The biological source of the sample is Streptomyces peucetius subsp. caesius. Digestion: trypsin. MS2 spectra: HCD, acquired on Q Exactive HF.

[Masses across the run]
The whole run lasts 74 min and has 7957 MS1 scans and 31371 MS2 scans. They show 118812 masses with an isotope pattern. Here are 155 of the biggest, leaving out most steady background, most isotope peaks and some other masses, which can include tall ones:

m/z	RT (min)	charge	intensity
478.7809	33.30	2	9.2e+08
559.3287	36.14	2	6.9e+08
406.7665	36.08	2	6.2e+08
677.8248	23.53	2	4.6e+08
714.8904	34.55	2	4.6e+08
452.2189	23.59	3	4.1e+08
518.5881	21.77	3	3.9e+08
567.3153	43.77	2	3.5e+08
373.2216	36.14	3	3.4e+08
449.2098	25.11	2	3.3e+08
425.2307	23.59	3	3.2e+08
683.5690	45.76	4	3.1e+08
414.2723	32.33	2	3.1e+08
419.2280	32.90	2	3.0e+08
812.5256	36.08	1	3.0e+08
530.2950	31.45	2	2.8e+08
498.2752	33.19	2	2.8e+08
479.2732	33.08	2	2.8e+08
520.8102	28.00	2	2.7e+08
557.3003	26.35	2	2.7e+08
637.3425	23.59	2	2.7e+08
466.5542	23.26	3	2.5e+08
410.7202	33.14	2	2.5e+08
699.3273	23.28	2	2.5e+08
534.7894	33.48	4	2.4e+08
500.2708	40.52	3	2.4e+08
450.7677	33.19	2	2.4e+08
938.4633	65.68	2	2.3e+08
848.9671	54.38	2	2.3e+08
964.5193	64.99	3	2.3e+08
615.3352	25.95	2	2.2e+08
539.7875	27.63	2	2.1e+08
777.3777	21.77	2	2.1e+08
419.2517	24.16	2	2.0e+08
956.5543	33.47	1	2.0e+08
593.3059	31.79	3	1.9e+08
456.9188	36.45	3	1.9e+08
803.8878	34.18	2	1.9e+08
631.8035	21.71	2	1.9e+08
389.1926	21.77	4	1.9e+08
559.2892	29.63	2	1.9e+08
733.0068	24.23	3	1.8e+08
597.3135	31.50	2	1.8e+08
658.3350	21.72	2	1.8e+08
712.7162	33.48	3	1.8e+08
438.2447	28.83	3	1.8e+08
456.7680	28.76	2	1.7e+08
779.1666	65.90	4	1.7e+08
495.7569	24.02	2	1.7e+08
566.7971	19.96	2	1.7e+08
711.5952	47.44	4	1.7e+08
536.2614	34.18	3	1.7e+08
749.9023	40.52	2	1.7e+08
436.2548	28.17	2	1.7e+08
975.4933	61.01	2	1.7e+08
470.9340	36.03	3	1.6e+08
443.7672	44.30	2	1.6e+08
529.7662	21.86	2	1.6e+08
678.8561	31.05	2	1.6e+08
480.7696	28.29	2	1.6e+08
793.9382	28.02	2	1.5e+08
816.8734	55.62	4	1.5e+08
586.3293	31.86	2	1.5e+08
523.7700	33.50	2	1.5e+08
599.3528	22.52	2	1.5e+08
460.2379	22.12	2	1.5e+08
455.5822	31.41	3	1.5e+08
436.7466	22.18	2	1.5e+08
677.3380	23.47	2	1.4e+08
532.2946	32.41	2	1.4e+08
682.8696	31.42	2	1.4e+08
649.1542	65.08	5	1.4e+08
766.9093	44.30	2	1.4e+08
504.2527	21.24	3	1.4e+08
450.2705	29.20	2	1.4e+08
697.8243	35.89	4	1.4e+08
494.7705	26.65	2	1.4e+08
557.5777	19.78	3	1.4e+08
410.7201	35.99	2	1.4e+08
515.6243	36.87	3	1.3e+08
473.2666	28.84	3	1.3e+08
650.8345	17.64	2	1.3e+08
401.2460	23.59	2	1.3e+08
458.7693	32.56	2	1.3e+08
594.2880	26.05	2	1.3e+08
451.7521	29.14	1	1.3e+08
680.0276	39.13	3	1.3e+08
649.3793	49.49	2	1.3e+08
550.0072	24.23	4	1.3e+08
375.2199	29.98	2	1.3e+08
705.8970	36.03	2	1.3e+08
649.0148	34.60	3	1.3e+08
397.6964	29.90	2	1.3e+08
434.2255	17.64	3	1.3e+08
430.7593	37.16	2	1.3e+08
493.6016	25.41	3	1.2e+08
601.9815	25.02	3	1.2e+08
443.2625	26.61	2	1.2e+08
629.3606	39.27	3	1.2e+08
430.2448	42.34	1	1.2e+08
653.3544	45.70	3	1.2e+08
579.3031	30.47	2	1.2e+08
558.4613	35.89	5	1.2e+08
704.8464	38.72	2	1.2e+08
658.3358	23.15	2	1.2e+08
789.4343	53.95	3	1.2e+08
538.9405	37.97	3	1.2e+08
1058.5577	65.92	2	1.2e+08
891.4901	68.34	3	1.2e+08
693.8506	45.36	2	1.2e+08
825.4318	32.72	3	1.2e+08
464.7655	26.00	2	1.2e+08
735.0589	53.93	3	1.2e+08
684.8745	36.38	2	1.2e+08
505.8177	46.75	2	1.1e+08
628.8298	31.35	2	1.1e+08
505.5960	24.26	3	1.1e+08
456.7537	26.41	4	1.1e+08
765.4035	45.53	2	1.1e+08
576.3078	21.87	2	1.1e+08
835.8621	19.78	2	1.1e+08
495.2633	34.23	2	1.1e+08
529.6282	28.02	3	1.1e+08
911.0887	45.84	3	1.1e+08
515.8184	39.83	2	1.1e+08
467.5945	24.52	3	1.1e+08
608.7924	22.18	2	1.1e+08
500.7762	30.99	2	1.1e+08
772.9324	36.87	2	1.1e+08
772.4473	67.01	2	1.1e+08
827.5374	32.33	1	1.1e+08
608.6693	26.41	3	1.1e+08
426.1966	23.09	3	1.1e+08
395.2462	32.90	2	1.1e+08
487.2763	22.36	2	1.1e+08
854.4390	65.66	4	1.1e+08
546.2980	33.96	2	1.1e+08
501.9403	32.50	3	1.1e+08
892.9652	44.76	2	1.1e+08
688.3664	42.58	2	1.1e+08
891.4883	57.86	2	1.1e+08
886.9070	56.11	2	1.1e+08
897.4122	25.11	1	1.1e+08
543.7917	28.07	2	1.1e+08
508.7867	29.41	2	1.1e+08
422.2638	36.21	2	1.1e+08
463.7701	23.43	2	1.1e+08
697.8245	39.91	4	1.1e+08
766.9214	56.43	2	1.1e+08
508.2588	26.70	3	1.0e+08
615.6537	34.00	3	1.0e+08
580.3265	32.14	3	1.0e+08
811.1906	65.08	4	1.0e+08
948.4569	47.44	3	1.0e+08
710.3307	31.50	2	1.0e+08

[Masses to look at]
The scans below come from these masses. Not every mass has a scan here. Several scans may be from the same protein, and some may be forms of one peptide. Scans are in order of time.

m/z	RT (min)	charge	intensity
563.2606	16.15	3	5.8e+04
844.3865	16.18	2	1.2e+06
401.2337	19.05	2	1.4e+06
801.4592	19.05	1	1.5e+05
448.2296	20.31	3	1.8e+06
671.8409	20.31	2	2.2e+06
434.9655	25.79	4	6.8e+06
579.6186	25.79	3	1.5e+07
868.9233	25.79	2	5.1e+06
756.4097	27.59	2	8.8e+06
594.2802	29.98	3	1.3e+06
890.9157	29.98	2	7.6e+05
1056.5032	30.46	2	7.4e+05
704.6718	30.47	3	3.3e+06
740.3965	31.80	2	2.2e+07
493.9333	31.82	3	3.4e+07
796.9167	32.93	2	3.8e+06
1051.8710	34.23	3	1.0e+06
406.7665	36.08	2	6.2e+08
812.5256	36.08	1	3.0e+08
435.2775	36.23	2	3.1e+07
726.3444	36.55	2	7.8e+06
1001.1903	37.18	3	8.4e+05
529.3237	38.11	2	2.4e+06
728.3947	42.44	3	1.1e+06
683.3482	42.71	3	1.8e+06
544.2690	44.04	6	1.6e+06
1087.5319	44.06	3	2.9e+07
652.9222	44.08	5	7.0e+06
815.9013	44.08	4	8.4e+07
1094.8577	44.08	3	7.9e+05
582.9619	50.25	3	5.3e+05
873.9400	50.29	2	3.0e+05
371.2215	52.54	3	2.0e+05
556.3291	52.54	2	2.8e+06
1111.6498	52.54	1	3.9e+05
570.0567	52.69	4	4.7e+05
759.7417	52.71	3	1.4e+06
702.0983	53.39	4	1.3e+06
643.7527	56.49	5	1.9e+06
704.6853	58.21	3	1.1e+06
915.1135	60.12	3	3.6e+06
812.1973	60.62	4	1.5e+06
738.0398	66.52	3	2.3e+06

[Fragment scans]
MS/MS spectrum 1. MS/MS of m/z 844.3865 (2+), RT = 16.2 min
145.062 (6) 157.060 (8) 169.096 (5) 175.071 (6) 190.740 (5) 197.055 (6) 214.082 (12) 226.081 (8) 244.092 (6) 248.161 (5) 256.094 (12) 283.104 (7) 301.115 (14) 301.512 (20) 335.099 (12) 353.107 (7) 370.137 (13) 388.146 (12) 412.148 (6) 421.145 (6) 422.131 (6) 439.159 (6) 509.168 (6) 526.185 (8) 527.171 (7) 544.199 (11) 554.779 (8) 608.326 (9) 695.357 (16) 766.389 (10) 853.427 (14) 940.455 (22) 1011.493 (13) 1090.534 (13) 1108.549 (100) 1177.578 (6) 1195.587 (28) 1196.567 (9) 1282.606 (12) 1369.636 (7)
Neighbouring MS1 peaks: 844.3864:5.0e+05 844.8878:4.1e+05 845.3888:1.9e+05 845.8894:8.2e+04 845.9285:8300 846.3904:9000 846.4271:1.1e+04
Proposed sequence: GSSSSSSPASSASSTTATK
Confidence in the match: 0.99
Alternatives: none
Ion assignments: {"145.06": "b2", "157.06": "SS-H2O internal", "169.10": "PA internal", "175.07": "SS internal", "214.08": "b3-H2O", "248.16": "y2", "301.12": "b4-H2O", "388.15": "b5-H2O", "554.78": "y12²⁺", "608.33": "y6", "695.36": "y7", "766.39": "y8", "853.43": "y9", "940.46": "y10", "1011.49": "y11", "1090.53": "y12-H2O", "1108.55": "y12", "1177.58": "y13-H2O", "1195.59": "y13", "1282.61": "y14", "1369.64": "y15"}

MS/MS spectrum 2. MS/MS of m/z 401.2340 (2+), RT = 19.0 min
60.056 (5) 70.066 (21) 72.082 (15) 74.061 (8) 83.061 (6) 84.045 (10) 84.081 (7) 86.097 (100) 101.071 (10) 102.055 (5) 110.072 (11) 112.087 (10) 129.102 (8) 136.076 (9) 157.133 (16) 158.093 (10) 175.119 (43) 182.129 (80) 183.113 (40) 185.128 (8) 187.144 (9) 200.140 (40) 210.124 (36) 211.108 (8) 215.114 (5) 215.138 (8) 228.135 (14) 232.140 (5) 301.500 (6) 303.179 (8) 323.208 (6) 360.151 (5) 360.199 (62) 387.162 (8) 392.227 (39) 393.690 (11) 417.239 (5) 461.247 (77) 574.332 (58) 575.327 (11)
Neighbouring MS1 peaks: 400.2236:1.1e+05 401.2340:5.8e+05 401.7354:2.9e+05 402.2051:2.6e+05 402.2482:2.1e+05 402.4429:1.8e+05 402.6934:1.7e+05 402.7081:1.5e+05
Proposed sequence: QVITGAGR
Confidence in the match: 0.99
Alternatives: none
Ion assignments: {"72.08": "immonium V", "74.06": "immonium T", "84.05": "immonium Q-NH3", "86.10": "immonium L/I", "101.07": "a1", "112.09": "immonium R-NH3", "158.09": "y1-NH3", "175.12": "y1", "187.14": "IT-CO internal", "200.14": "a2", "210.12": "b2-H2O", "211.11": "b2-NH3", "215.11": "y2-NH3", "215.14": "IT internal", "228.14": "b2", "232.14": "y2", "303.18": "y3", "323.21": "b3-H2O", "360.20": "y4", "392.23": "precursor-H2O²⁺", "461.25": "y5", "574.33": "y6"}

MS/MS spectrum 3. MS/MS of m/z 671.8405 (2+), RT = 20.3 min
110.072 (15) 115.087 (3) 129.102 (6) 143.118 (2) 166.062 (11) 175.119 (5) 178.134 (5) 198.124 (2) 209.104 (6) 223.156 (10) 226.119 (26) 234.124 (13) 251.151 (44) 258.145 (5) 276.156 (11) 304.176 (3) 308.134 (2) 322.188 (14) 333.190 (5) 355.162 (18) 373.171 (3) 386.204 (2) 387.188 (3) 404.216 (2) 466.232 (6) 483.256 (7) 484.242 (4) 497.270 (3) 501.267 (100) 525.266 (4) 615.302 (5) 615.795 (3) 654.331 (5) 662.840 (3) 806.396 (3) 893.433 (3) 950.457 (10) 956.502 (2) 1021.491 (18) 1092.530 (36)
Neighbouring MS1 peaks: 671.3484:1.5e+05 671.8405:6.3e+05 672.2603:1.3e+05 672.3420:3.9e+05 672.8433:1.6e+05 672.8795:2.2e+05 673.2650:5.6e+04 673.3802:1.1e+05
Proposed sequence: LHAAGSSSLGEGTR
Confidence in the match: 0.99
Alternatives: none
Ion assignments: {"110.07": "immonium H", "175.12": "y1", "209.10": "HA internal", "223.16": "a2", "251.15": "b2", "258.15": "SLG internal", "304.18": "b3-H2O", "322.19": "b3", "333.19": "y3", "387.19": "SLGE internal", "615.30": "y13²⁺", "662.84": "precursor-H2O²⁺", "806.40": "y8", "893.43": "y9", "950.46": "y10", "1021.49": "y11", "1092.53": "y12"}

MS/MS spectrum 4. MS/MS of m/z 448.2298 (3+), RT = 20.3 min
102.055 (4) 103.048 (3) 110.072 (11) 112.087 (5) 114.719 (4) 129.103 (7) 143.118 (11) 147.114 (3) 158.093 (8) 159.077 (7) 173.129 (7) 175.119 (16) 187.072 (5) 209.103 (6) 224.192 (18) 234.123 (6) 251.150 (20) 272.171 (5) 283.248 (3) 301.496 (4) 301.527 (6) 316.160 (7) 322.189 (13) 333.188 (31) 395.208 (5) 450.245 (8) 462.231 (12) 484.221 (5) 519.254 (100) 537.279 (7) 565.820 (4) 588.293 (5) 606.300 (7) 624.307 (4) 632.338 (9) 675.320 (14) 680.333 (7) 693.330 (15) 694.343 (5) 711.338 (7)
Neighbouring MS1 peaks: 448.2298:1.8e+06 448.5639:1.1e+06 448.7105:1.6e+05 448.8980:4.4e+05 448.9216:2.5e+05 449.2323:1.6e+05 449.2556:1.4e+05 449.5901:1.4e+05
Same neutral mass as scan 3, in a different charge state and at about the same time. Recurring here: scan 3's b2, b3, y1 and y3.
Proposed sequence: LHAAGSSSLGEGTR
Confidence in the match: 0.99
Alternatives: none
Ion assignments: {"102.06": "immonium E", "110.07": "immonium H", "112.09": "immonium R-NH3", "158.09": "y1-NH3", "159.08": "GT internal", "175.12": "y1", "187.07": "GE internal", "209.10": "HA internal", "251.15": "b2", "316.16": "y3-NH3", "322.19": "b3", "333.19": "y3", "450.25": "b5", "462.23": "y4", "519.25": "y5", "537.28": "b6", "606.30": "b7-H2O", "624.31": "b7", "632.34": "y6", "693.33": "b8-H2O", "711.34": "b8"}

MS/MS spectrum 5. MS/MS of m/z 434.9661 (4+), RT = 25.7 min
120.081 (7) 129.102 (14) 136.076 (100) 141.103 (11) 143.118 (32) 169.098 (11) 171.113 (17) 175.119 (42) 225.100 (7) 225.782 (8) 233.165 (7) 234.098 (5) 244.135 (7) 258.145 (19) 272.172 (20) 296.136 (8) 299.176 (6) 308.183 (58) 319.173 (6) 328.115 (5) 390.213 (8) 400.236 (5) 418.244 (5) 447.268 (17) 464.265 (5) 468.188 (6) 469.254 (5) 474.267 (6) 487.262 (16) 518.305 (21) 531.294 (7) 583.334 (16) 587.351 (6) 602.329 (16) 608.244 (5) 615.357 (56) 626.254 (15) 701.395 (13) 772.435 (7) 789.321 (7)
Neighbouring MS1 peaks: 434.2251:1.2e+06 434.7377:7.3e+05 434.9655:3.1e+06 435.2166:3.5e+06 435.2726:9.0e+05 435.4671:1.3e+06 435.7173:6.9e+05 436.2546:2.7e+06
Proposed sequence: GTHSGADYYGIPASGRK
Confidence in the match: 0.90
Alternatives: none
Ion assignments: {"129.10": "y1-H2O", "136.08": "immonium Y", "141.10": "PA-CO internal", "143.12": "GI-CO internal", "169.10": "PA internal", "171.11": "GI internal", "225.10": "HS internal", "296.14": "b3", "299.18": "y6-H2O²⁺", "308.18": "y6²⁺", "447.27": "y4", "469.25": "PASGR internal", "518.31": "y5", "608.24": "b7-H2O", "615.36": "y6", "626.25": "b7", "789.32": "b8"}

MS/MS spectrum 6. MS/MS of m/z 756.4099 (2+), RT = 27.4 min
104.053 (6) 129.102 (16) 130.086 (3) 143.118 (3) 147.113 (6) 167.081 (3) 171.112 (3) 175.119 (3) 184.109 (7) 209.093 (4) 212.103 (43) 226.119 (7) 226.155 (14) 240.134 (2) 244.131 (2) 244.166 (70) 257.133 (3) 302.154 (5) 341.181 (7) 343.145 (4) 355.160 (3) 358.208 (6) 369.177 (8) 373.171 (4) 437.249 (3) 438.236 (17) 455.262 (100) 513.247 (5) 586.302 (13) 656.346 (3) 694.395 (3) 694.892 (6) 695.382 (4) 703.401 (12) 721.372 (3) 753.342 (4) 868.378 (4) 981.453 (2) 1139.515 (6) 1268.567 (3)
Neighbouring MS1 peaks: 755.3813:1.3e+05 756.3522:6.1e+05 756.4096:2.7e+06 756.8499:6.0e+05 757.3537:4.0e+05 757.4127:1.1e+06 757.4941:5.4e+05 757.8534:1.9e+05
Proposed sequence: unassigned
Several fragments fit a peptide of similar m/z: DKESAIDSQDFEK, 2+, precursor 756.35. Ions: y1 147.11, b2 244.13, b3 373.17, y6 753.34, y8 981.45, y10 1139.52, y11 1268.57

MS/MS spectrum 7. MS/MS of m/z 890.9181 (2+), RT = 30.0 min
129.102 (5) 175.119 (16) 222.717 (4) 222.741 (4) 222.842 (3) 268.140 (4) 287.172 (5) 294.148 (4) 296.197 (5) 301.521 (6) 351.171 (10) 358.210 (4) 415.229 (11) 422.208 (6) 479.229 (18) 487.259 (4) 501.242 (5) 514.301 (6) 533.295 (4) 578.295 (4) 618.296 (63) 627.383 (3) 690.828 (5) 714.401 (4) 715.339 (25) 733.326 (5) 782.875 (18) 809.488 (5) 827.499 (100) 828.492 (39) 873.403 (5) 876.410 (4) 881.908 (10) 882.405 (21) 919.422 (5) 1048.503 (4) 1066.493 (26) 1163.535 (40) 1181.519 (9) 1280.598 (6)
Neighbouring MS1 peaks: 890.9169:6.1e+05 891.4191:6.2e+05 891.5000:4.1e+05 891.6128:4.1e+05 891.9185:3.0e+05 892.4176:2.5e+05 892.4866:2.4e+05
Proposed sequence: SEGARVDFSVDGNNSAR
Confidence in the match: 0.99
Alternatives: none
Ion assignments: {"175.12": "y1", "501.24": "b5", "618.30": "y6", "715.34": "b7", "733.33": "y7", "782.88": "y15²⁺", "881.91": "precursor-H2O²⁺", "882.41": "precursor-NH3²⁺", "919.42": "y9", "1048.50": "b10", "1066.49": "y10", "1163.54": "b11", "1181.52": "y11", "1280.60": "y12"}

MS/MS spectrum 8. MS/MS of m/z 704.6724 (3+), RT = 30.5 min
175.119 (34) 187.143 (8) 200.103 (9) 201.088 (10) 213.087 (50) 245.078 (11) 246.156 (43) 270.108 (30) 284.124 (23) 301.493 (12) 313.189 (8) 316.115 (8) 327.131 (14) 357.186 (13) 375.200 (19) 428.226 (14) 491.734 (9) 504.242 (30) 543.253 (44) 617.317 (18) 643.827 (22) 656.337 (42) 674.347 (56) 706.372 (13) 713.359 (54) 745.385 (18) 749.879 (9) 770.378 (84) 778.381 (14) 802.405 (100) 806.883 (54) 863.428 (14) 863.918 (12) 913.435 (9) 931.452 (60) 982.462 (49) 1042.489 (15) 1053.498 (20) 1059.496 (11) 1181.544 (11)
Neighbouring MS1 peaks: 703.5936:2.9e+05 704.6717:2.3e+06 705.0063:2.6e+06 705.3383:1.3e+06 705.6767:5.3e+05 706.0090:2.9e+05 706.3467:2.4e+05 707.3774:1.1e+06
Proposed sequence: RAAEDLGGPDAQEGAGLEEAR
Confidence in the match: 0.99
Alternatives: none
Ion assignments: {"175.12": "y1", "200.10": "AQ internal", "201.09": "AE internal", "213.09": "PD internal", "245.08": "ED internal", "246.16": "y2", "270.11": "GPD internal", "284.12": "PDA internal", "316.12": "AED internal", "327.13": "GGPD internal", "357.19": "b7²⁺", "375.20": "y3", "428.23": "b4", "491.73": "b10²⁺", "504.24": "y4", "543.25": "b5", "656.34": "b6", "674.35": "y6", "713.36": "b7", "745.39": "y7", "770.38": "b8", "802.41": "y8", "913.44": "y9-H2O", "931.45": "y9", "982.46": "b10", "1042.49": "y10-NH3", "1053.50": "b11"}

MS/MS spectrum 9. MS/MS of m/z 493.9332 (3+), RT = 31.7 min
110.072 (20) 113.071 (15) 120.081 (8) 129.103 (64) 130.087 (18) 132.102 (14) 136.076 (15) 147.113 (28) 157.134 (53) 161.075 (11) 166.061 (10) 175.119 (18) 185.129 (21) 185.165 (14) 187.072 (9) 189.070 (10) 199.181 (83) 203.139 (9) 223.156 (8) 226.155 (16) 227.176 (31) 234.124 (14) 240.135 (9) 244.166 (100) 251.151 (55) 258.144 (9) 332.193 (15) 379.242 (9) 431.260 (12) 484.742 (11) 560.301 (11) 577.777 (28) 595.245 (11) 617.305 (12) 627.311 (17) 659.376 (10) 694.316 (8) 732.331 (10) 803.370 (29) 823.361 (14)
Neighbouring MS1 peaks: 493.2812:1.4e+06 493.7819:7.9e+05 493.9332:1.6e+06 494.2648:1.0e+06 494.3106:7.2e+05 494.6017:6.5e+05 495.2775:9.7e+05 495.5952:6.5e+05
Proposed sequence: LLVGEGDHVEVGQK
Confidence in the match: 0.99
Alternatives: none
Ion assignments: {"110.07": "immonium H", "129.10": "y1-H2O", "130.09": "y1-NH3", "147.11": "y1", "199.18": "a2", "227.18": "b2", "258.14": "y2-NH3", "332.19": "y3", "431.26": "y4", "484.74": "y9²⁺", "560.30": "y5", "577.78": "y11²⁺", "627.31": "y12²⁺", "659.38": "y6"}

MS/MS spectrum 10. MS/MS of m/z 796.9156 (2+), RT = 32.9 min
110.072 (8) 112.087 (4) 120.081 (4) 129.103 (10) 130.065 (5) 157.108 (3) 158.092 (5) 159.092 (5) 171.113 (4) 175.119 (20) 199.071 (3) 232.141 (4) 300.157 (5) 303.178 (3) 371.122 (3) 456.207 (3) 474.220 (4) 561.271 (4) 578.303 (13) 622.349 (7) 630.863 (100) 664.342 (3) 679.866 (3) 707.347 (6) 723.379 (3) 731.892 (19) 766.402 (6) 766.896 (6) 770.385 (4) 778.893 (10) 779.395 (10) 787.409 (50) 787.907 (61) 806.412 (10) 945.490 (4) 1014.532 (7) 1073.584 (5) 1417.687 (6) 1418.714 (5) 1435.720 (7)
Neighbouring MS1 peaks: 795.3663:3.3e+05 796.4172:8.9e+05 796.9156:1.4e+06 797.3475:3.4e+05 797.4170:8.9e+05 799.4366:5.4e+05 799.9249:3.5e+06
Proposed sequence: ESDGIKRVEQFAGR via the M+1 peak
Confidence in the match: 0.99
Alternatives: none
Ion assignments: {"112.09": "immonium R-NH3", "120.08": "immonium F", "157.11": "y1-H2O", "158.09": "y1-NH3", "171.11": "GI internal", "175.12": "y1", "199.07": "b2-H2O", "232.14": "y2", "303.18": "y3", "371.12": "b4-H2O", "578.30": "y5", "622.35": "y11-NH3²⁺", "630.86": "y11²⁺", "679.87": "y12-NH3²⁺", "707.35": "y6", "723.38": "y13-NH3²⁺", "731.89": "y13²⁺", "787.41": "precursor-H2O²⁺", "787.91": "precursor-NH3²⁺", "806.41": "y7", "945.49": "y8-NH3", "1073.58": "y9-NH3"}

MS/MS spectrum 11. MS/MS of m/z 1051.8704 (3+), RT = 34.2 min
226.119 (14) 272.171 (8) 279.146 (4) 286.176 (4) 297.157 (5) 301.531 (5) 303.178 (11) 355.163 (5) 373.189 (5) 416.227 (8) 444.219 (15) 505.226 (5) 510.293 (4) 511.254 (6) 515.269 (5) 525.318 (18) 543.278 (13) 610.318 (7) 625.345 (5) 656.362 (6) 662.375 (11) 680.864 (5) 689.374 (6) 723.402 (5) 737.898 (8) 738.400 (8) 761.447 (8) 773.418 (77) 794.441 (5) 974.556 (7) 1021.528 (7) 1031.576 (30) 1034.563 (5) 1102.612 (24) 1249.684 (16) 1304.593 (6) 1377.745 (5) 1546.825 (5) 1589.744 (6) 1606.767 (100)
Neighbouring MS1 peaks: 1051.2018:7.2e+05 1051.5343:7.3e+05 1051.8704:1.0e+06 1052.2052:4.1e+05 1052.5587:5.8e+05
Proposed sequence: unknown

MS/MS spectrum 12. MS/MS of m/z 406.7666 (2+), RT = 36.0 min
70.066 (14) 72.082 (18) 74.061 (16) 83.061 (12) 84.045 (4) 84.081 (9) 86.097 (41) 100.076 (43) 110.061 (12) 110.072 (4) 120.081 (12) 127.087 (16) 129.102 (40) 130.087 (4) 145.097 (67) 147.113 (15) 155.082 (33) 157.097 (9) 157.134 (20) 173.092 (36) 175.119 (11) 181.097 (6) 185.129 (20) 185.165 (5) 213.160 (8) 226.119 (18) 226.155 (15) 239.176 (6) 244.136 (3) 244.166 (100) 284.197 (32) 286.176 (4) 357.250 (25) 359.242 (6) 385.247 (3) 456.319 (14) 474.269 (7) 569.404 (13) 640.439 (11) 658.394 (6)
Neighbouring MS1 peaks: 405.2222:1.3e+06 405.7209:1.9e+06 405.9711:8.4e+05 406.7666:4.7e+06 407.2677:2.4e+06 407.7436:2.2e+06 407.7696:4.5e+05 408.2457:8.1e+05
Proposed sequence: ATALVLPK
Confidence in the match: 0.99
Alternatives: none
Ion assignments: {"70.07": "immonium P", "72.08": "immonium V", "74.06": "immonium T", "84.08": "immonium K-NH3", "86.10": "immonium L/I", "129.10": "y1-H2O", "130.09": "y1-NH3", "145.10": "a2", "147.11": "y1", "155.08": "b2-H2O", "157.13": "AL-CO internal", "173.09": "b2", "185.13": "AL internal", "185.17": "LV-CO internal", "213.16": "LV internal", "226.12": "b3-H2O", "226.16": "y2-H2O", "244.17": "y2", "284.20": "ALV internal", "286.18": "TAL internal", "357.25": "y3", "385.25": "TALV internal", "456.32": "y4", "569.40": "y5", "640.44": "y6"}

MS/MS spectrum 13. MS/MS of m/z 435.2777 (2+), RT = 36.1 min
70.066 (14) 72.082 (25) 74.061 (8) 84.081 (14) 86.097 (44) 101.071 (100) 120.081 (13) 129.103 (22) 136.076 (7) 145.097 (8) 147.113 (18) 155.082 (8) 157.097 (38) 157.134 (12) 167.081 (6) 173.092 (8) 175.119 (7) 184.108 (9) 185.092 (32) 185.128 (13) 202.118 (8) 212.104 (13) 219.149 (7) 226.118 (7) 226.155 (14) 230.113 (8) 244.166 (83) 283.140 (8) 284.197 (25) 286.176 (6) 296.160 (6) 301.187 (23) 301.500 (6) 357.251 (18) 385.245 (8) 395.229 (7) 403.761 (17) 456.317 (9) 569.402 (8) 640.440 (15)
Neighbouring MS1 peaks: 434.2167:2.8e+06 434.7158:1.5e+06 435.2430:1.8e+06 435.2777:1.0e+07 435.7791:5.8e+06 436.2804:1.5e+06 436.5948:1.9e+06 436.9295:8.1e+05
Against scan 12, this peptide measures about 57.02 Da heavier. The peaks in common include that scan's y1, y2, y3, y4, y5 and y6. Moved by the same mass: scan 12's b2 to 230.11.
Proposed sequence: [Carbamidomethyl]-ATALVLPK
Confidence in the match: 0.70
Alternatives: other (0.30)
Ion assignments: {"70.07": "immonium P", "72.08": "immonium V", "74.06": "immonium T", "84.08": "immonium K-NH3", "86.10": "immonium L/I", "101.07": "a1", "129.10": "y1-H2O", "145.10": "TA-CO internal", "147.11": "y1", "155.08": "TA-H2O internal", "157.13": "AL-CO internal", "173.09": "TA internal", "185.13": "AL internal", "202.12": "a2", "212.10": "b2-H2O", "226.16": "y2-H2O", "230.11": "b2", "244.17": "y2", "283.14": "b3-H2O", "284.20": "ALV internal", "286.18": "TAL internal", "357.25": "y3", "385.25": "TALV internal", "456.32": "y4", "569.40": "y5", "640.44": "y6"}

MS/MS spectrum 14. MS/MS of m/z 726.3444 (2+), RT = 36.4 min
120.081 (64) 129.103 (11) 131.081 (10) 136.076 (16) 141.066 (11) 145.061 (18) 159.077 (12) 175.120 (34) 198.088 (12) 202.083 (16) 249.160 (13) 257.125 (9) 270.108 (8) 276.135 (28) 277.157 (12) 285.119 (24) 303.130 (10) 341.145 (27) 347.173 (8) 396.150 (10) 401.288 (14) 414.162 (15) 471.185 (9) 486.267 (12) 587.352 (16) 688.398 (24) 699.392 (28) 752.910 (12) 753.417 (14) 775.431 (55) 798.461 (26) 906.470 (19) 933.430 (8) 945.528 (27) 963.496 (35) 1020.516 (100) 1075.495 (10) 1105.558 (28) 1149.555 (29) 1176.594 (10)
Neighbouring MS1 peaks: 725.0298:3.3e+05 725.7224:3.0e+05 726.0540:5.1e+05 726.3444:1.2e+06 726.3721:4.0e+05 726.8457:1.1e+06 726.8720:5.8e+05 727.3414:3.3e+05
Proposed sequence: SGGTEGGMSTGELLR
Confidence in the match: 0.99
Alternatives: none
Ion assignments: {"131.08": "GT-CO internal", "141.07": "GT-H2O internal", "145.06": "b2", "159.08": "GT internal", "175.12": "y1", "202.08": "b3", "285.12": "b4-H2O", "303.13": "b4", "401.29": "y3", "414.16": "b5-H2O", "471.19": "b6-H2O", "587.35": "y5", "688.40": "y6", "775.43": "y7", "906.47": "y8", "963.50": "y9", "1020.52": "y10", "1149.56": "y11"}
Further peaks fit a co-eluting peptide: AGFAC[Carbamidomethyl]FVGRPNAGK, 2+, precursor 726.37. Ions: b3 276.14, b4 347.17, y5 486.27, y7 699.39, y8 798.46, y9 945.53, y10 1105.56, y11 1176.59

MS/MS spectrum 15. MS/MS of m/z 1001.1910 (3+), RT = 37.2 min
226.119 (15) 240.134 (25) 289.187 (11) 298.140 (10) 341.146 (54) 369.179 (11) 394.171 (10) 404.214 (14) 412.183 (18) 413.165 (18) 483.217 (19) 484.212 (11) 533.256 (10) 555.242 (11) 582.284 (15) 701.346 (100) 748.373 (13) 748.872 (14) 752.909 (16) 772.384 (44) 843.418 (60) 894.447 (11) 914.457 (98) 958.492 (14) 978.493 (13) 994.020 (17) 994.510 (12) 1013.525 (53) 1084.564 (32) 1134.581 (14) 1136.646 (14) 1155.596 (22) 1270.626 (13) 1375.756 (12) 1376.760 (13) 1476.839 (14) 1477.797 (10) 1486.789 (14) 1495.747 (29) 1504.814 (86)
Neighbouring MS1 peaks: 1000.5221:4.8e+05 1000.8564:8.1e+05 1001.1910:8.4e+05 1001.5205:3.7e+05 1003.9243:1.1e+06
Proposed sequence: EKLGVGVRPEAPAAEPGADAAVAAAPAEDAAK via the M+2 peak
Confidence in the match: 0.90
Alternatives: none
Ion assignments: {"226.12": "PGA internal", "240.13": "b2-H2O", "289.19": "y3", "298.14": "PEA internal", "341.15": "PGAD internal", "369.18": "EAPA internal", "404.21": "y4", "412.18": "PGADA internal", "413.17": "PAED internal", "483.22": "PGADAA internal", "533.26": "y5", "555.24": "PAEDAA internal", "701.35": "y7", "748.37": "y17²⁺", "748.87": "y17²⁺ 13C", "752.91": "b15²⁺", "772.38": "y8", "843.42": "y9", "914.46": "y10", "958.49": "b20²⁺", "994.02": "b21²⁺", "994.51": "precursor-H2O³⁺", "1013.53": "y11", "1084.56": "y12", "1136.65": "b11", "1155.60": "y13", "1270.63": "y14", "1375.76": "b14", "1376.76": "b14 13C", "1486.79": "b15-H2O", "1495.75": "y17", "1504.81": "b15"}

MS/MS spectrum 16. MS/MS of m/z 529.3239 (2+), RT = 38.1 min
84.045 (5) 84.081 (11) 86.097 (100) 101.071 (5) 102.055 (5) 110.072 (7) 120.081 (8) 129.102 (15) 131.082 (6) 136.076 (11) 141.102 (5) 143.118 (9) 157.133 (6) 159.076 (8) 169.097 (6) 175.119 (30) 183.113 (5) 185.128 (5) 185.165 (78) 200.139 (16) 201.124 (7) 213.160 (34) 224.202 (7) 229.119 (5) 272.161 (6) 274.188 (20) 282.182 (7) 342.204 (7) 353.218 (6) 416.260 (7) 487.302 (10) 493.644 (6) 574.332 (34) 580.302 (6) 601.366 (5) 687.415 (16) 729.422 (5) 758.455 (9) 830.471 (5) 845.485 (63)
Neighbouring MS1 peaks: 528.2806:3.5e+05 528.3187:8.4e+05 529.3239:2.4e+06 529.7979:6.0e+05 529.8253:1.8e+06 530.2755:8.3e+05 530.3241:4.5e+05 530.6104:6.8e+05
Proposed sequence: LVSALSAAAVR
Confidence in the match: 0.99
Alternatives: none
Source protein: Pyridoxal phosphate homeostasis protein (OGH68_09075, A0ABY6I3R0)
Ion assignments: {"86.10": "immonium L/I", "131.08": "SA-CO internal", "157.13": "AL-CO internal", "159.08": "SA internal", "175.12": "y1", "183.11": "LS-H2O internal", "185.13": "AL internal", "185.17": "a2", "201.12": "LS internal", "213.16": "b2", "272.16": "SAL internal", "274.19": "y2", "282.18": "b3-H2O", "353.22": "b4-H2O", "416.26": "y4", "487.30": "y5", "574.33": "y6", "687.42": "y7", "758.46": "y8", "845.49": "y9"}

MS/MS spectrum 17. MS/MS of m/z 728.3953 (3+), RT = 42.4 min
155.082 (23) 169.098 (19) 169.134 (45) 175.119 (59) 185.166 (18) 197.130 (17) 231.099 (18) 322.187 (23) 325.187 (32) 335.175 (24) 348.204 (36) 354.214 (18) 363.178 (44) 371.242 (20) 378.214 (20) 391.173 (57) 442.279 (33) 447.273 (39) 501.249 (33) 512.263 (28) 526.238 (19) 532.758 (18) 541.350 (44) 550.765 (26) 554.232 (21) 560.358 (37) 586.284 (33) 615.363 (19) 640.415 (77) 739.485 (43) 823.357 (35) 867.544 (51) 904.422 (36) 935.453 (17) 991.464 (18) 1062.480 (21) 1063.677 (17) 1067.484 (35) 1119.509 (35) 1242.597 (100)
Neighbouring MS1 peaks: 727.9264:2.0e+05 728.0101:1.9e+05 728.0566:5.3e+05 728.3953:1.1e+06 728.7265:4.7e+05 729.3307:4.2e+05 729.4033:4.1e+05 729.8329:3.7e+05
Proposed sequence: LAHPSSDDPAAGPVQVVVAPVR via the M+1 peak
Confidence in the match: 0.99
Alternatives: none
Ion assignments: {"175.12": "y1", "322.19": "b3", "325.19": "PVQ internal", "354.21": "y3-NH3", "371.24": "y3", "442.28": "y4", "541.35": "y5", "640.42": "y6", "739.49": "y7", "823.36": "b8", "867.54": "y8", "1062.48": "b11", "1119.51": "b12"}

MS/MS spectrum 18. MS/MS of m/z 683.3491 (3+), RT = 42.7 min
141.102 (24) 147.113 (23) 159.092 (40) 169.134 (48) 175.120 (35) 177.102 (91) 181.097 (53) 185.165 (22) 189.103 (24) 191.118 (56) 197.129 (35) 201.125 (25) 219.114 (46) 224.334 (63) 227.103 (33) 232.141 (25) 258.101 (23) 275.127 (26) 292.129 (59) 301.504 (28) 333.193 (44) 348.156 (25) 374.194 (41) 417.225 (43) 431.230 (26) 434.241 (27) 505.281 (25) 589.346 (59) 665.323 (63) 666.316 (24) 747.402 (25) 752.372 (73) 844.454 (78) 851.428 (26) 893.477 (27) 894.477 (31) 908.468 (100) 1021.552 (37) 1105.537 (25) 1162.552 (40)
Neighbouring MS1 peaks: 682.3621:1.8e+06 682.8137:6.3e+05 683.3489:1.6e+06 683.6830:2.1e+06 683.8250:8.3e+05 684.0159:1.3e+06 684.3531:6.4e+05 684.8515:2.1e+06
Proposed sequence: YQVHHPVLDDPELATWK
Confidence in the match: 0.99
Alternatives: none
Ion assignments: {"147.11": "y1", "159.09": "immonium W", "292.13": "b2", "333.19": "y2", "374.19": "VHH internal", "431.23": "b7²⁺", "434.24": "y3", "505.28": "y4", "665.32": "b5", "747.40": "y6", "752.37": "y13-NH3²⁺", "844.45": "y7"}

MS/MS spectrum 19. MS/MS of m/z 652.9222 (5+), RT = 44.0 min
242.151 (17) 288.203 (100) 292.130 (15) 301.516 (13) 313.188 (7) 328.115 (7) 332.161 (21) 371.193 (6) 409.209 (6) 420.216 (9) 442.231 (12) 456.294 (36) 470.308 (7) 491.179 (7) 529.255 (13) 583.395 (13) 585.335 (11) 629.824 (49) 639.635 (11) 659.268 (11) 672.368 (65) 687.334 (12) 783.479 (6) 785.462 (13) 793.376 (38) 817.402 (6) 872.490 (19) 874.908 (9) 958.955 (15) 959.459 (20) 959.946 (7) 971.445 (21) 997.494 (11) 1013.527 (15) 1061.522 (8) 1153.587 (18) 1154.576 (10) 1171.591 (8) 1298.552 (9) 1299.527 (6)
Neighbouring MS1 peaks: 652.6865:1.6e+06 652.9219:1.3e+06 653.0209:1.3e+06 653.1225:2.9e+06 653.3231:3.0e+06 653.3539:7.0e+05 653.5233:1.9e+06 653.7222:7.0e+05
Proposed sequence: AAVAELQEQGYALPAYPDDPKTDEERDIR
Confidence in the match: 0.90
Alternatives: none
Ion assignments: {"242.15": "b3", "288.20": "y2", "292.13": "GYA internal", "313.19": "b4", "328.12": "PDD internal", "332.16": "PAY internal", "371.19": "ELQ internal", "409.21": "y6²⁺", "420.22": "y10³⁺", "442.23": "b5", "491.18": "YPDD internal", "529.26": "y13³⁺", "629.82": "y10²⁺", "639.64": "y16³⁺", "659.27": "PAYPDD internal", "687.33": "y11²⁺", "793.38": "y13²⁺", "874.91": "y14²⁺", "958.96": "y16²⁺", "959.46": "y16²⁺ 13C", "997.49": "b10"}

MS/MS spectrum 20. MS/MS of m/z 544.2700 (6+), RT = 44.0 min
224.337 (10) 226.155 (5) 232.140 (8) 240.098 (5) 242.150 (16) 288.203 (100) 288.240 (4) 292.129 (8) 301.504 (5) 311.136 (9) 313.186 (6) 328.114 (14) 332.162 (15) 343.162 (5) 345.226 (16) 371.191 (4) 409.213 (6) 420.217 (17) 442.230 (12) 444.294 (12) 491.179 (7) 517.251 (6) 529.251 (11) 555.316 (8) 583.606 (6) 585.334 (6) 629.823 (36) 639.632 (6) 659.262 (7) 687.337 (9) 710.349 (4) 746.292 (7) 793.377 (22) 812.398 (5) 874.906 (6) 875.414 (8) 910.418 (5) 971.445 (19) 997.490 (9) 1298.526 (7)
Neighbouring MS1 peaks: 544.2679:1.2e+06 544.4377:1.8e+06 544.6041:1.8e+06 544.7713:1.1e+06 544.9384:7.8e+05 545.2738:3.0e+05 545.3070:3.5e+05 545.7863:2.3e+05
The same neutral mass as scan 19, at another charge and at about the same time. The peaks in common include scan 19's y6²⁺, y10²⁺, y10³⁺, y11²⁺, y13²⁺, y13³⁺, y14²⁺ and y16³⁺.
Proposed sequence: AAVAELQEQGYALPAYPDDPKTDEERDIR
Confidence in the match: 0.99
Alternatives: none
Ion assignments: {"226.16": "PK internal", "242.15": "b3", "288.20": "y2", "292.13": "GYA internal", "313.19": "b4", "328.11": "PDD internal", "332.16": "PAY internal", "371.19": "ELQ internal", "409.21": "y6²⁺", "420.22": "y10³⁺", "442.23": "b5", "491.18": "YPDD internal", "517.25": "y8²⁺", "529.25": "y13³⁺", "555.32": "b6", "583.61": "y14³⁺", "629.82": "y10²⁺", "639.63": "y16³⁺", "687.34": "y11²⁺", "793.38": "y13²⁺", "874.91": "y14²⁺", "875.41": "y14²⁺ 13C", "910.42": "y15²⁺", "997.49": "b10"}

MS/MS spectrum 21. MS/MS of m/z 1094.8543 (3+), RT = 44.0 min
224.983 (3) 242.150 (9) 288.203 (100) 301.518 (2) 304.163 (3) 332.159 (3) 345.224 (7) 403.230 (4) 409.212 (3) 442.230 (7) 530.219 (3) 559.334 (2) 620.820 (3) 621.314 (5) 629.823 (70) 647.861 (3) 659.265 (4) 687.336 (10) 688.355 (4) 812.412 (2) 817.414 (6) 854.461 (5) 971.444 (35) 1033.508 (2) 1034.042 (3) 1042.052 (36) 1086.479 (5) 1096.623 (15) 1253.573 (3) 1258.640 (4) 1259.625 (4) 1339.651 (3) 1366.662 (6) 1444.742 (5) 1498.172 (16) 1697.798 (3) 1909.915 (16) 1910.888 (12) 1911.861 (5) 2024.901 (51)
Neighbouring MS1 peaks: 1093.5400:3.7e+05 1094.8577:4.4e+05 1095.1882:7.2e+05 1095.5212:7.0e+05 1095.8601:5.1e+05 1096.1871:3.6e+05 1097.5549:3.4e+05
Proposed sequence: AAVAELQEQGYALPAYPDDPKTDEERDIR with a sodium ion in place of a proton (+21.982 Da); the site is not settled
Confidence in the match: 0.40
Alternatives: other (0.60)
Ion assignments: {"242.15": "b3", "288.20": "y2", "332.16": "PAY internal", "403.23": "y3", "409.21": "y6²⁺", "442.23": "b5", "530.22": "DEER internal", "559.33": "y4", "620.82": "y10-H2O²⁺", "621.31": "y10-NH3²⁺", "629.82": "y10²⁺", "659.27": "PAYPDD internal", "687.34": "y11²⁺", "817.41": "y6", "1253.57": "b12", "1258.64": "y10", "1366.66": "b13", "1498.17": "b27²⁺"}

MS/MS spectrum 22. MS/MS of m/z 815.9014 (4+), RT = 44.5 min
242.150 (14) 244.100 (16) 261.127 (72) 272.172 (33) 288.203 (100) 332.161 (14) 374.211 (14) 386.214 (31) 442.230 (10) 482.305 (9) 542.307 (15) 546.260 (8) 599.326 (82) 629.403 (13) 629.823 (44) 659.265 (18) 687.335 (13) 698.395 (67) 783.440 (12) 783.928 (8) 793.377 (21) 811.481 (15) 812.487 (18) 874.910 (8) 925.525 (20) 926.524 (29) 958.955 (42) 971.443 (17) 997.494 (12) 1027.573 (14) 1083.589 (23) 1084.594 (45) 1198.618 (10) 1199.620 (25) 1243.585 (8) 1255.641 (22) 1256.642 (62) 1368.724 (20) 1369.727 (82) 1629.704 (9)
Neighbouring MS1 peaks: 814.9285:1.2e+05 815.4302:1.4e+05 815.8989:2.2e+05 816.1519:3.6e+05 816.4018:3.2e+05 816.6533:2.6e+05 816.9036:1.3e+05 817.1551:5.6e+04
The same neutral mass as scan 20, in a different charge state and at about the same time. Recurring here: that scan's b3, b5, b10, y2, y10²⁺, y11²⁺, y13²⁺ and y14²⁺.
Proposed sequence: AAVAELQEQGYALPAYPDDPKTDEERDIR
Confidence in the match: 0.90
Alternatives: none
Ion assignments: {"242.15": "b3", "288.20": "y2", "332.16": "PAY internal", "442.23": "b5", "542.31": "y4-NH3", "629.82": "y10²⁺", "659.27": "PAYPDD internal", "687.34": "y11²⁺", "793.38": "y13²⁺", "874.91": "y14²⁺", "958.96": "y16²⁺", "997.49": "b10"}

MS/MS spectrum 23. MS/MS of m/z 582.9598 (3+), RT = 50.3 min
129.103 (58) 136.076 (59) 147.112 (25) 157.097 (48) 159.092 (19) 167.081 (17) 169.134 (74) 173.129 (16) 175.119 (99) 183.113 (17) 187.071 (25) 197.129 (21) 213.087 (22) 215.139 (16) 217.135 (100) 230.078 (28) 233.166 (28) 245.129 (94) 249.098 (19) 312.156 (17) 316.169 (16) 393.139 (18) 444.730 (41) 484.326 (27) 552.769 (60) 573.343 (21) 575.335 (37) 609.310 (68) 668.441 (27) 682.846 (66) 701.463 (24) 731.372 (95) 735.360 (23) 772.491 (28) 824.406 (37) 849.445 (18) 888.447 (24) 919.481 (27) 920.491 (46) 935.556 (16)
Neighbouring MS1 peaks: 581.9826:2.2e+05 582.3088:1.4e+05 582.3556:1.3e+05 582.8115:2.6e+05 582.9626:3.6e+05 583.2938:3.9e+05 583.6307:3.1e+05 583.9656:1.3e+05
Proposed sequence: VGEPFITDAEDELRR
Confidence in the match: 0.99
Alternatives: none
Ion assignments: {"129.10": "a2", "157.10": "b2", "175.12": "y1", "187.07": "GE internal", "197.13": "IT-H2O internal", "215.14": "IT internal", "217.14": "PF-CO internal", "245.13": "PF internal", "444.73": "y7²⁺", "552.77": "y9²⁺", "573.34": "y4", "609.31": "y10²⁺", "682.85": "y11²⁺", "731.37": "y12²⁺", "824.41": "y14²⁺", "888.45": "y7"}
Further peaks fit a co-eluting peptide: LMALC[Carbamidomethyl]PGFVR, 2+, precursor 582.31. Ions: b3 316.17, y5 575.34, y6 735.36, y8 919.48

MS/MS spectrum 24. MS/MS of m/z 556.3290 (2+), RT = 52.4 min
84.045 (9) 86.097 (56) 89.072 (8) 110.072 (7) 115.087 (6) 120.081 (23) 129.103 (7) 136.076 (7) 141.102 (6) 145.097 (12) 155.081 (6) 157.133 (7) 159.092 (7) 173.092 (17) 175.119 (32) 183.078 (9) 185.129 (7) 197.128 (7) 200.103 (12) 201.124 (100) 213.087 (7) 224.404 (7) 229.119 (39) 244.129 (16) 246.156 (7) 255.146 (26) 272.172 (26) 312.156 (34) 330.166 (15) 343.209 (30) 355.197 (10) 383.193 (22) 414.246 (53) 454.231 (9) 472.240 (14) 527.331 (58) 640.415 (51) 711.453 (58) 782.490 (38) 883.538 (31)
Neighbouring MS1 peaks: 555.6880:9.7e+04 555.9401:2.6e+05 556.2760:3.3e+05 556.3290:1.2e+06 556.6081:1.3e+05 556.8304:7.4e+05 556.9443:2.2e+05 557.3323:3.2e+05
Proposed sequence: DLTAALLAAPR
Confidence in the match: 0.99
Alternatives: none
Ion assignments: {"86.10": "immonium L/I", "145.10": "TA-CO internal", "155.08": "TA-H2O internal", "157.13": "AL-CO internal", "173.09": "TA internal", "175.12": "y1", "185.13": "AL internal", "201.12": "a2", "229.12": "b2", "244.13": "TAA internal", "255.15": "y2-NH3", "272.17": "y2", "312.16": "b3-H2O", "330.17": "b3", "343.21": "y3", "383.19": "b4-H2O", "414.25": "y4", "454.23": "b5-H2O", "472.24": "b5", "527.33": "y5", "640.42": "y6", "711.45": "y7", "782.49": "y8", "883.54": "y9"}

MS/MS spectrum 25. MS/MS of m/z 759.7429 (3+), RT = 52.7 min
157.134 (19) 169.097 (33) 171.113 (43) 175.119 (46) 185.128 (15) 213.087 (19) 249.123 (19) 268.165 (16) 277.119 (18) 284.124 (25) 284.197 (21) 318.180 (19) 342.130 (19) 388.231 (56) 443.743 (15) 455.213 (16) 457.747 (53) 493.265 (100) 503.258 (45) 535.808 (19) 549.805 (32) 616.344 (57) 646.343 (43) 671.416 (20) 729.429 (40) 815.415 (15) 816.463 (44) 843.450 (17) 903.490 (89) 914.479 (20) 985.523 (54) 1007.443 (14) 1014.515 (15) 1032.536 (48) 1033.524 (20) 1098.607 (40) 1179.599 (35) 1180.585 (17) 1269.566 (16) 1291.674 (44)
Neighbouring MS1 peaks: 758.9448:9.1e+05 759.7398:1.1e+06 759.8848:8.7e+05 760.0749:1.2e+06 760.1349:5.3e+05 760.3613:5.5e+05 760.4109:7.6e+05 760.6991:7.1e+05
Proposed sequence: AVLVAHHDAALFESSLLDNVR
Confidence in the match: 0.99
Alternatives: none
Ion assignments: {"157.13": "AL-CO internal", "171.11": "b2", "175.12": "y1", "185.13": "AL internal", "249.12": "FE-CO internal", "277.12": "FE internal", "284.20": "b3", "388.23": "y3", "457.75": "b9²⁺", "493.27": "b10²⁺", "503.26": "y4", "549.81": "b11²⁺", "616.34": "y5", "729.43": "y6", "816.46": "y7", "843.45": "b8", "903.49": "y8", "914.48": "b9", "985.52": "b10", "1014.52": "y9-H2O", "1032.54": "y9", "1098.61": "b11", "1179.60": "y10"}

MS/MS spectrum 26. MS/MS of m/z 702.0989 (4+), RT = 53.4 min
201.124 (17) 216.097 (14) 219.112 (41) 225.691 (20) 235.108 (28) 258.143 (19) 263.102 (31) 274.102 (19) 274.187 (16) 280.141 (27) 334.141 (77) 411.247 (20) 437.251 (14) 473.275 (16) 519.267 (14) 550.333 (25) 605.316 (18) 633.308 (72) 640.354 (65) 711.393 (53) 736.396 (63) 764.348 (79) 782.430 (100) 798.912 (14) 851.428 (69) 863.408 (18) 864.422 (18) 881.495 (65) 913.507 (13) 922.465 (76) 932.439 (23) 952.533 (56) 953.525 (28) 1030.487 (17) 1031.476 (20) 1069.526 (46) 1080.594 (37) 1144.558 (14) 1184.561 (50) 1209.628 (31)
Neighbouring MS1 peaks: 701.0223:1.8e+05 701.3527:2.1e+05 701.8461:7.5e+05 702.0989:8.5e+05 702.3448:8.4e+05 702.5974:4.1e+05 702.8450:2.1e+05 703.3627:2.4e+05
Proposed sequence: AAHPAANMVSAGMSADLEQAVAAGATHVR via the M+1 peak
Confidence in the match: 0.99
Alternatives: none
Source protein: Pyridoxal phosphate homeostasis protein (OGH68_09075, A0ABY6I3R0)
Ion assignments: {"216.10": "SAG internal", "258.14": "VSA internal", "274.10": "SAD internal", "274.19": "y2", "280.14": "b3", "411.25": "y3", "519.27": "b6", "605.32": "y12²⁺", "633.31": "b7", "640.35": "y6", "711.39": "y7", "764.35": "b8", "782.43": "y8", "863.41": "b9", "881.50": "y9", "932.44": "b10-H2O", "952.53": "y10", "1080.59": "y11", "1209.63": "y12"}

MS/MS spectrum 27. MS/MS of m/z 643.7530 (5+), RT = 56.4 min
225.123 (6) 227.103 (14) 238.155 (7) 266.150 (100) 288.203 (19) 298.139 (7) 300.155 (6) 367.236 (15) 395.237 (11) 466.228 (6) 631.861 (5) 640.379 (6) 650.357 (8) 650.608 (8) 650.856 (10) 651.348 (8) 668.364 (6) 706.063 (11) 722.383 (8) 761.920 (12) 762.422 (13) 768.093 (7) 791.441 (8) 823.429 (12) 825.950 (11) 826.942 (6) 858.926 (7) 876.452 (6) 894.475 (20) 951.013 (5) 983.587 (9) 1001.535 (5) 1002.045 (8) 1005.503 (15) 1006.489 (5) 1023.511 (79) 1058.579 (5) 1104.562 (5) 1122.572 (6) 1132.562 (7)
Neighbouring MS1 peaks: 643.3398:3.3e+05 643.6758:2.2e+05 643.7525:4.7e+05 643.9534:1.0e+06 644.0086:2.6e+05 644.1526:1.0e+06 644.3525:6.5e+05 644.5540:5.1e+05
Proposed sequence: no reliable match

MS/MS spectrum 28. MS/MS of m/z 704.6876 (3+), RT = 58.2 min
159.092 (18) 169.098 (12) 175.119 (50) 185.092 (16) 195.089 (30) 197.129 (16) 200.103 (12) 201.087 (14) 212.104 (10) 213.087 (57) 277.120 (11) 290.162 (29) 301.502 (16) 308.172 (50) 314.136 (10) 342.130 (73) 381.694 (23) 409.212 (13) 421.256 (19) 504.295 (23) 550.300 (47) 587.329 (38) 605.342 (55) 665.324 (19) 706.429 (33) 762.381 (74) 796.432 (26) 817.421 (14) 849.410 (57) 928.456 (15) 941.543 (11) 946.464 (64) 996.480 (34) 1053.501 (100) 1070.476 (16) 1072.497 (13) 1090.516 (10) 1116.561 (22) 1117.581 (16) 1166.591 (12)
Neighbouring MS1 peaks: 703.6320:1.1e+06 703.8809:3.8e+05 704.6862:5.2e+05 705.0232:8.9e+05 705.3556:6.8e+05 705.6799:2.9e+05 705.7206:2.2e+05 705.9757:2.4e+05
Proposed sequence: HGLPVTPDEIGFSPDEFVR
Confidence in the match: 0.99
Alternatives: none
Ion assignments: {"175.12": "y1", "185.09": "SP internal", "195.09": "b2", "197.13": "PV internal", "213.09": "PD internal", "277.12": "EF internal", "290.16": "b3-H2O", "308.17": "b3", "314.14": "TPD internal", "342.13": "PDE internal", "381.69": "y6²⁺", "409.21": "b8²⁺", "421.26": "y3", "504.30": "b5", "550.30": "y4", "587.33": "b6-H2O", "605.34": "b6", "665.32": "y5", "762.38": "y6", "817.42": "b8", "849.41": "y7", "928.46": "b9-H2O", "946.46": "b9", "996.48": "y8", "1053.50": "y9", "1116.56": "b11", "1166.59": "y10"}

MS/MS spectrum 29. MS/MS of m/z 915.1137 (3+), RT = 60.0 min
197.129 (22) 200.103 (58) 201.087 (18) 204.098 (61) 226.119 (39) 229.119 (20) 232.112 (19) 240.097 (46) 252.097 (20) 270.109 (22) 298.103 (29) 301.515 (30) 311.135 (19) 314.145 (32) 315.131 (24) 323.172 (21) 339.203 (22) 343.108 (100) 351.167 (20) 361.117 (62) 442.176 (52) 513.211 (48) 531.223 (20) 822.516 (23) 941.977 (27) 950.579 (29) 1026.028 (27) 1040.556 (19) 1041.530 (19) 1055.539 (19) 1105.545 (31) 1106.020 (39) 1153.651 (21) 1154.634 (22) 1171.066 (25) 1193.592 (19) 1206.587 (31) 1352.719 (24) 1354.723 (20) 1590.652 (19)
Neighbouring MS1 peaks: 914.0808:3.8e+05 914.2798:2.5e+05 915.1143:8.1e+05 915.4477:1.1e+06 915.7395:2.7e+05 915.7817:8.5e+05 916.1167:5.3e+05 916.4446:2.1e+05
Proposed sequence: EAC[Carbamidomethyl]VAYVEEHWTDLRPASLIAQQG
Confidence in the match: 0.90
Alternatives: none
Ion assignments: {"200.10": "AQ internal", "201.09": "b2", "204.10": "y2", "229.12": "VE internal", "314.15": "y3-H2O", "315.13": "y3-NH3", "343.11": "b3-H2O", "361.12": "b3", "442.18": "b4-H2O", "513.21": "b5-H2O", "531.22": "b5", "1106.02": "b19-NH3²⁺", "1171.07": "b20²⁺", "1206.59": "b21²⁺", "1352.72": "y13-NH3", "1590.65": "b13"}

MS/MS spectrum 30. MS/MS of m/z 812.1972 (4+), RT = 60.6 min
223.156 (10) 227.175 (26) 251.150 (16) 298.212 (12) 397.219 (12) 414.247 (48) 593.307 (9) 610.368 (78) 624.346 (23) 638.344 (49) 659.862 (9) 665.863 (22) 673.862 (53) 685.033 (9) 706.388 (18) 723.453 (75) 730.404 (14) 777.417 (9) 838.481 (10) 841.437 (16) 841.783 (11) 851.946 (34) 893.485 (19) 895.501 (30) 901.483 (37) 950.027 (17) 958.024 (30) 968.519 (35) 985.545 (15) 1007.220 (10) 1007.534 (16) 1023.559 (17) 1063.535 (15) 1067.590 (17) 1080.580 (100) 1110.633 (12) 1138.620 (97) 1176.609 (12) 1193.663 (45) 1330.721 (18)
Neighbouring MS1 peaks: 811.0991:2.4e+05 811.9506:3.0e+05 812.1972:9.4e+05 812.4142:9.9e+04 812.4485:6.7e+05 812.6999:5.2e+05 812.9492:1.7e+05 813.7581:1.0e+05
Proposed sequence: LLAVNDRADVAHAIGADVLHLGQGDLPVPAAR via the M+1 peak
Confidence in the match: 0.99
Alternatives: none
Ion assignments: {"223.16": "LH-CO internal", "227.18": "b2", "251.15": "LH internal", "298.21": "b3", "397.22": "y4-NH3", "414.25": "y4", "610.37": "y6", "638.34": "b12²⁺", "665.86": "y13²⁺", "673.86": "b13²⁺", "723.45": "y7", "730.40": "b14²⁺", "838.48": "y8", "841.44": "b25³⁺", "851.95": "b17²⁺", "893.49": "y18²⁺", "895.50": "y9", "901.48": "b18²⁺", "950.03": "y19²⁺", "958.02": "b19²⁺", "968.52": "b9", "985.55": "y20²⁺", "1023.56": "y10", "1067.59": "b10", "1080.58": "y11", "1110.63": "a11", "1138.62": "b11", "1193.66": "y12", "1330.72": "y13"}

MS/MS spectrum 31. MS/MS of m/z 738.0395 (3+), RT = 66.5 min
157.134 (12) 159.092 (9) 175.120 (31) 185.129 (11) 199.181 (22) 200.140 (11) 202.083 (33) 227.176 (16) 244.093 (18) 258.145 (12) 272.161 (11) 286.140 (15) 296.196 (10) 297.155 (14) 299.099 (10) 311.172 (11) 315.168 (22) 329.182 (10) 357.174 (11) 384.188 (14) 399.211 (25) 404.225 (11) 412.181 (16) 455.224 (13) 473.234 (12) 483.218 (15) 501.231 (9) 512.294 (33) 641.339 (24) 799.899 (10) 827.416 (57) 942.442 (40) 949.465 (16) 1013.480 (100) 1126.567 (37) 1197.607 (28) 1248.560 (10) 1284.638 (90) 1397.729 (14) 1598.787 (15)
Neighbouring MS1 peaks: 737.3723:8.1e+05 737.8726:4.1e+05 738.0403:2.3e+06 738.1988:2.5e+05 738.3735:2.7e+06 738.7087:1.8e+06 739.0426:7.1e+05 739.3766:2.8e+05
Proposed sequence: SGIGDAISNISAIADWELSHR
Confidence in the match: 0.99
Alternatives: none
Ion assignments: {"157.13": "AI-CO internal", "159.09": "immonium W", "175.12": "y1", "185.13": "AI internal", "202.08": "SN internal", "244.09": "GDA internal", "258.15": "b3", "272.16": "AIS internal", "286.14": "IGD internal", "297.16": "b4-H2O", "315.17": "b4", "357.17": "IGDA internal", "399.21": "y3", "412.18": "b5-H2O", "473.23": "a6", "483.22": "b6-H2O", "501.23": "b6", "512.29": "y4", "641.34": "y5", "799.90": "y14²⁺", "827.42": "y6", "942.44": "y7", "949.47": "y17²⁺", "1013.48": "y8", "1126.57": "y9", "1197.61": "y10", "1284.64": "y11", "1397.73": "y12", "1598.79": "y14"}

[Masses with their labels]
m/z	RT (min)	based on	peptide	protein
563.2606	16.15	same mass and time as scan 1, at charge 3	GSSSSSSPASSASSTTATK	-
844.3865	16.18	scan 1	GSSSSSSPASSASSTTATK	-
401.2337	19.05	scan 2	QVITGAGR	-
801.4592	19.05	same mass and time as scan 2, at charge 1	QVITGAGR	-
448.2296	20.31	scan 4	LHAAGSSSLGEGTR	-
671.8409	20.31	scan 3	LHAAGSSSLGEGTR	-
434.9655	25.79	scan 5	GTHSGADYYGIPASGRK	-
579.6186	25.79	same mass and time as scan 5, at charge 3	GTHSGADYYGIPASGRK	-
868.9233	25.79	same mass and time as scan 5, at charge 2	GTHSGADYYGIPASGRK	-
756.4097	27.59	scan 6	unlabelled	-
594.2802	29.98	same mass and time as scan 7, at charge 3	SEGARVDFSVDGNNSAR	-
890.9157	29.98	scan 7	SEGARVDFSVDGNNSAR	-
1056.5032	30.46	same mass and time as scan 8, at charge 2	RAAEDLGGPDAQEGAGLEEAR	-
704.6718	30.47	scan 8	RAAEDLGGPDAQEGAGLEEAR	-
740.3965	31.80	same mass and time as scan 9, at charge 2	LLVGEGDHVEVGQK	-
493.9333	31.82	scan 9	LLVGEGDHVEVGQK	-
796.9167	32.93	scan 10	ESDGIKRVEQFAGR via the M+1 peak	-
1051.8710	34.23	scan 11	unlabelled	-
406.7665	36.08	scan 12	ATALVLPK	-
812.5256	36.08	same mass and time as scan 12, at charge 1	ATALVLPK	-
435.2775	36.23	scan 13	[Carbamidomethyl]-ATALVLPK (uncertain)	-
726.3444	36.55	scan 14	SGGTEGGMSTGELLR	-
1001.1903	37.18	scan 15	EKLGVGVRPEAPAAEPGADAAVAAAPAEDAAK via the M+2 peak	-
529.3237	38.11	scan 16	LVSALSAAAVR	Pyridoxal phosphate homeostasis protein (A0ABY6I3R0)
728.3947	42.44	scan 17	LAHPSSDDPAAGPVQVVVAPVR via the M+1 peak	-
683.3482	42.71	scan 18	YQVHHPVLDDPELATWK	-
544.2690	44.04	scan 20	AAVAELQEQGYALPAYPDDPKTDEERDIR	-
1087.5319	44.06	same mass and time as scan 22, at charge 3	AAVAELQEQGYALPAYPDDPKTDEERDIR	-
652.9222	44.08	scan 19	AAVAELQEQGYALPAYPDDPKTDEERDIR	-
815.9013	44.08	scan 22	AAVAELQEQGYALPAYPDDPKTDEERDIR	-
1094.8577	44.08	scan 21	AAVAELQEQGYALPAYPDDPKTDEERDIR with a sodium ion in place of a proton (+21.982 Da) (unlocalised) (only a guess)	-
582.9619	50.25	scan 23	VGEPFITDAEDELRR	-
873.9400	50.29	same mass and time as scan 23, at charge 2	VGEPFITDAEDELRR	-
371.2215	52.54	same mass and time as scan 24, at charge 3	DLTAALLAAPR	-
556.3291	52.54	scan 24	DLTAALLAAPR	-
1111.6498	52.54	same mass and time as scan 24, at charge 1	DLTAALLAAPR	-
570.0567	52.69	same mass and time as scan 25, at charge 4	AVLVAHHDAALFESSLLDNVR	-
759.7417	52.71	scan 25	AVLVAHHDAALFESSLLDNVR	-
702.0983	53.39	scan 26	AAHPAANMVSAGMSADLEQAVAAGATHVR via the M+1 peak	Pyridoxal phosphate homeostasis protein (A0ABY6I3R0)
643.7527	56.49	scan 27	unlabelled	-
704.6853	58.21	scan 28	HGLPVTPDEIGFSPDEFVR	-
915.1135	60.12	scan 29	EAC[Carbamidomethyl]VAYVEEHWTDLRPASLIAQQG	-
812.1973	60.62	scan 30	LLAVNDRADVAHAIGADVLHLGQGDLPVPAAR via the M+1 peak	-
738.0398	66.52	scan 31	SGIGDAISNISAIADWELSHR	-

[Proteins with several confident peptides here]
- Scans 16 and 26: 2 peptides of Pyridoxal phosphate homeostasis protein (OGH68_09075, A0ABY6I3R0). These scans cover residues 109-119 and 198-226 of its 239 residues.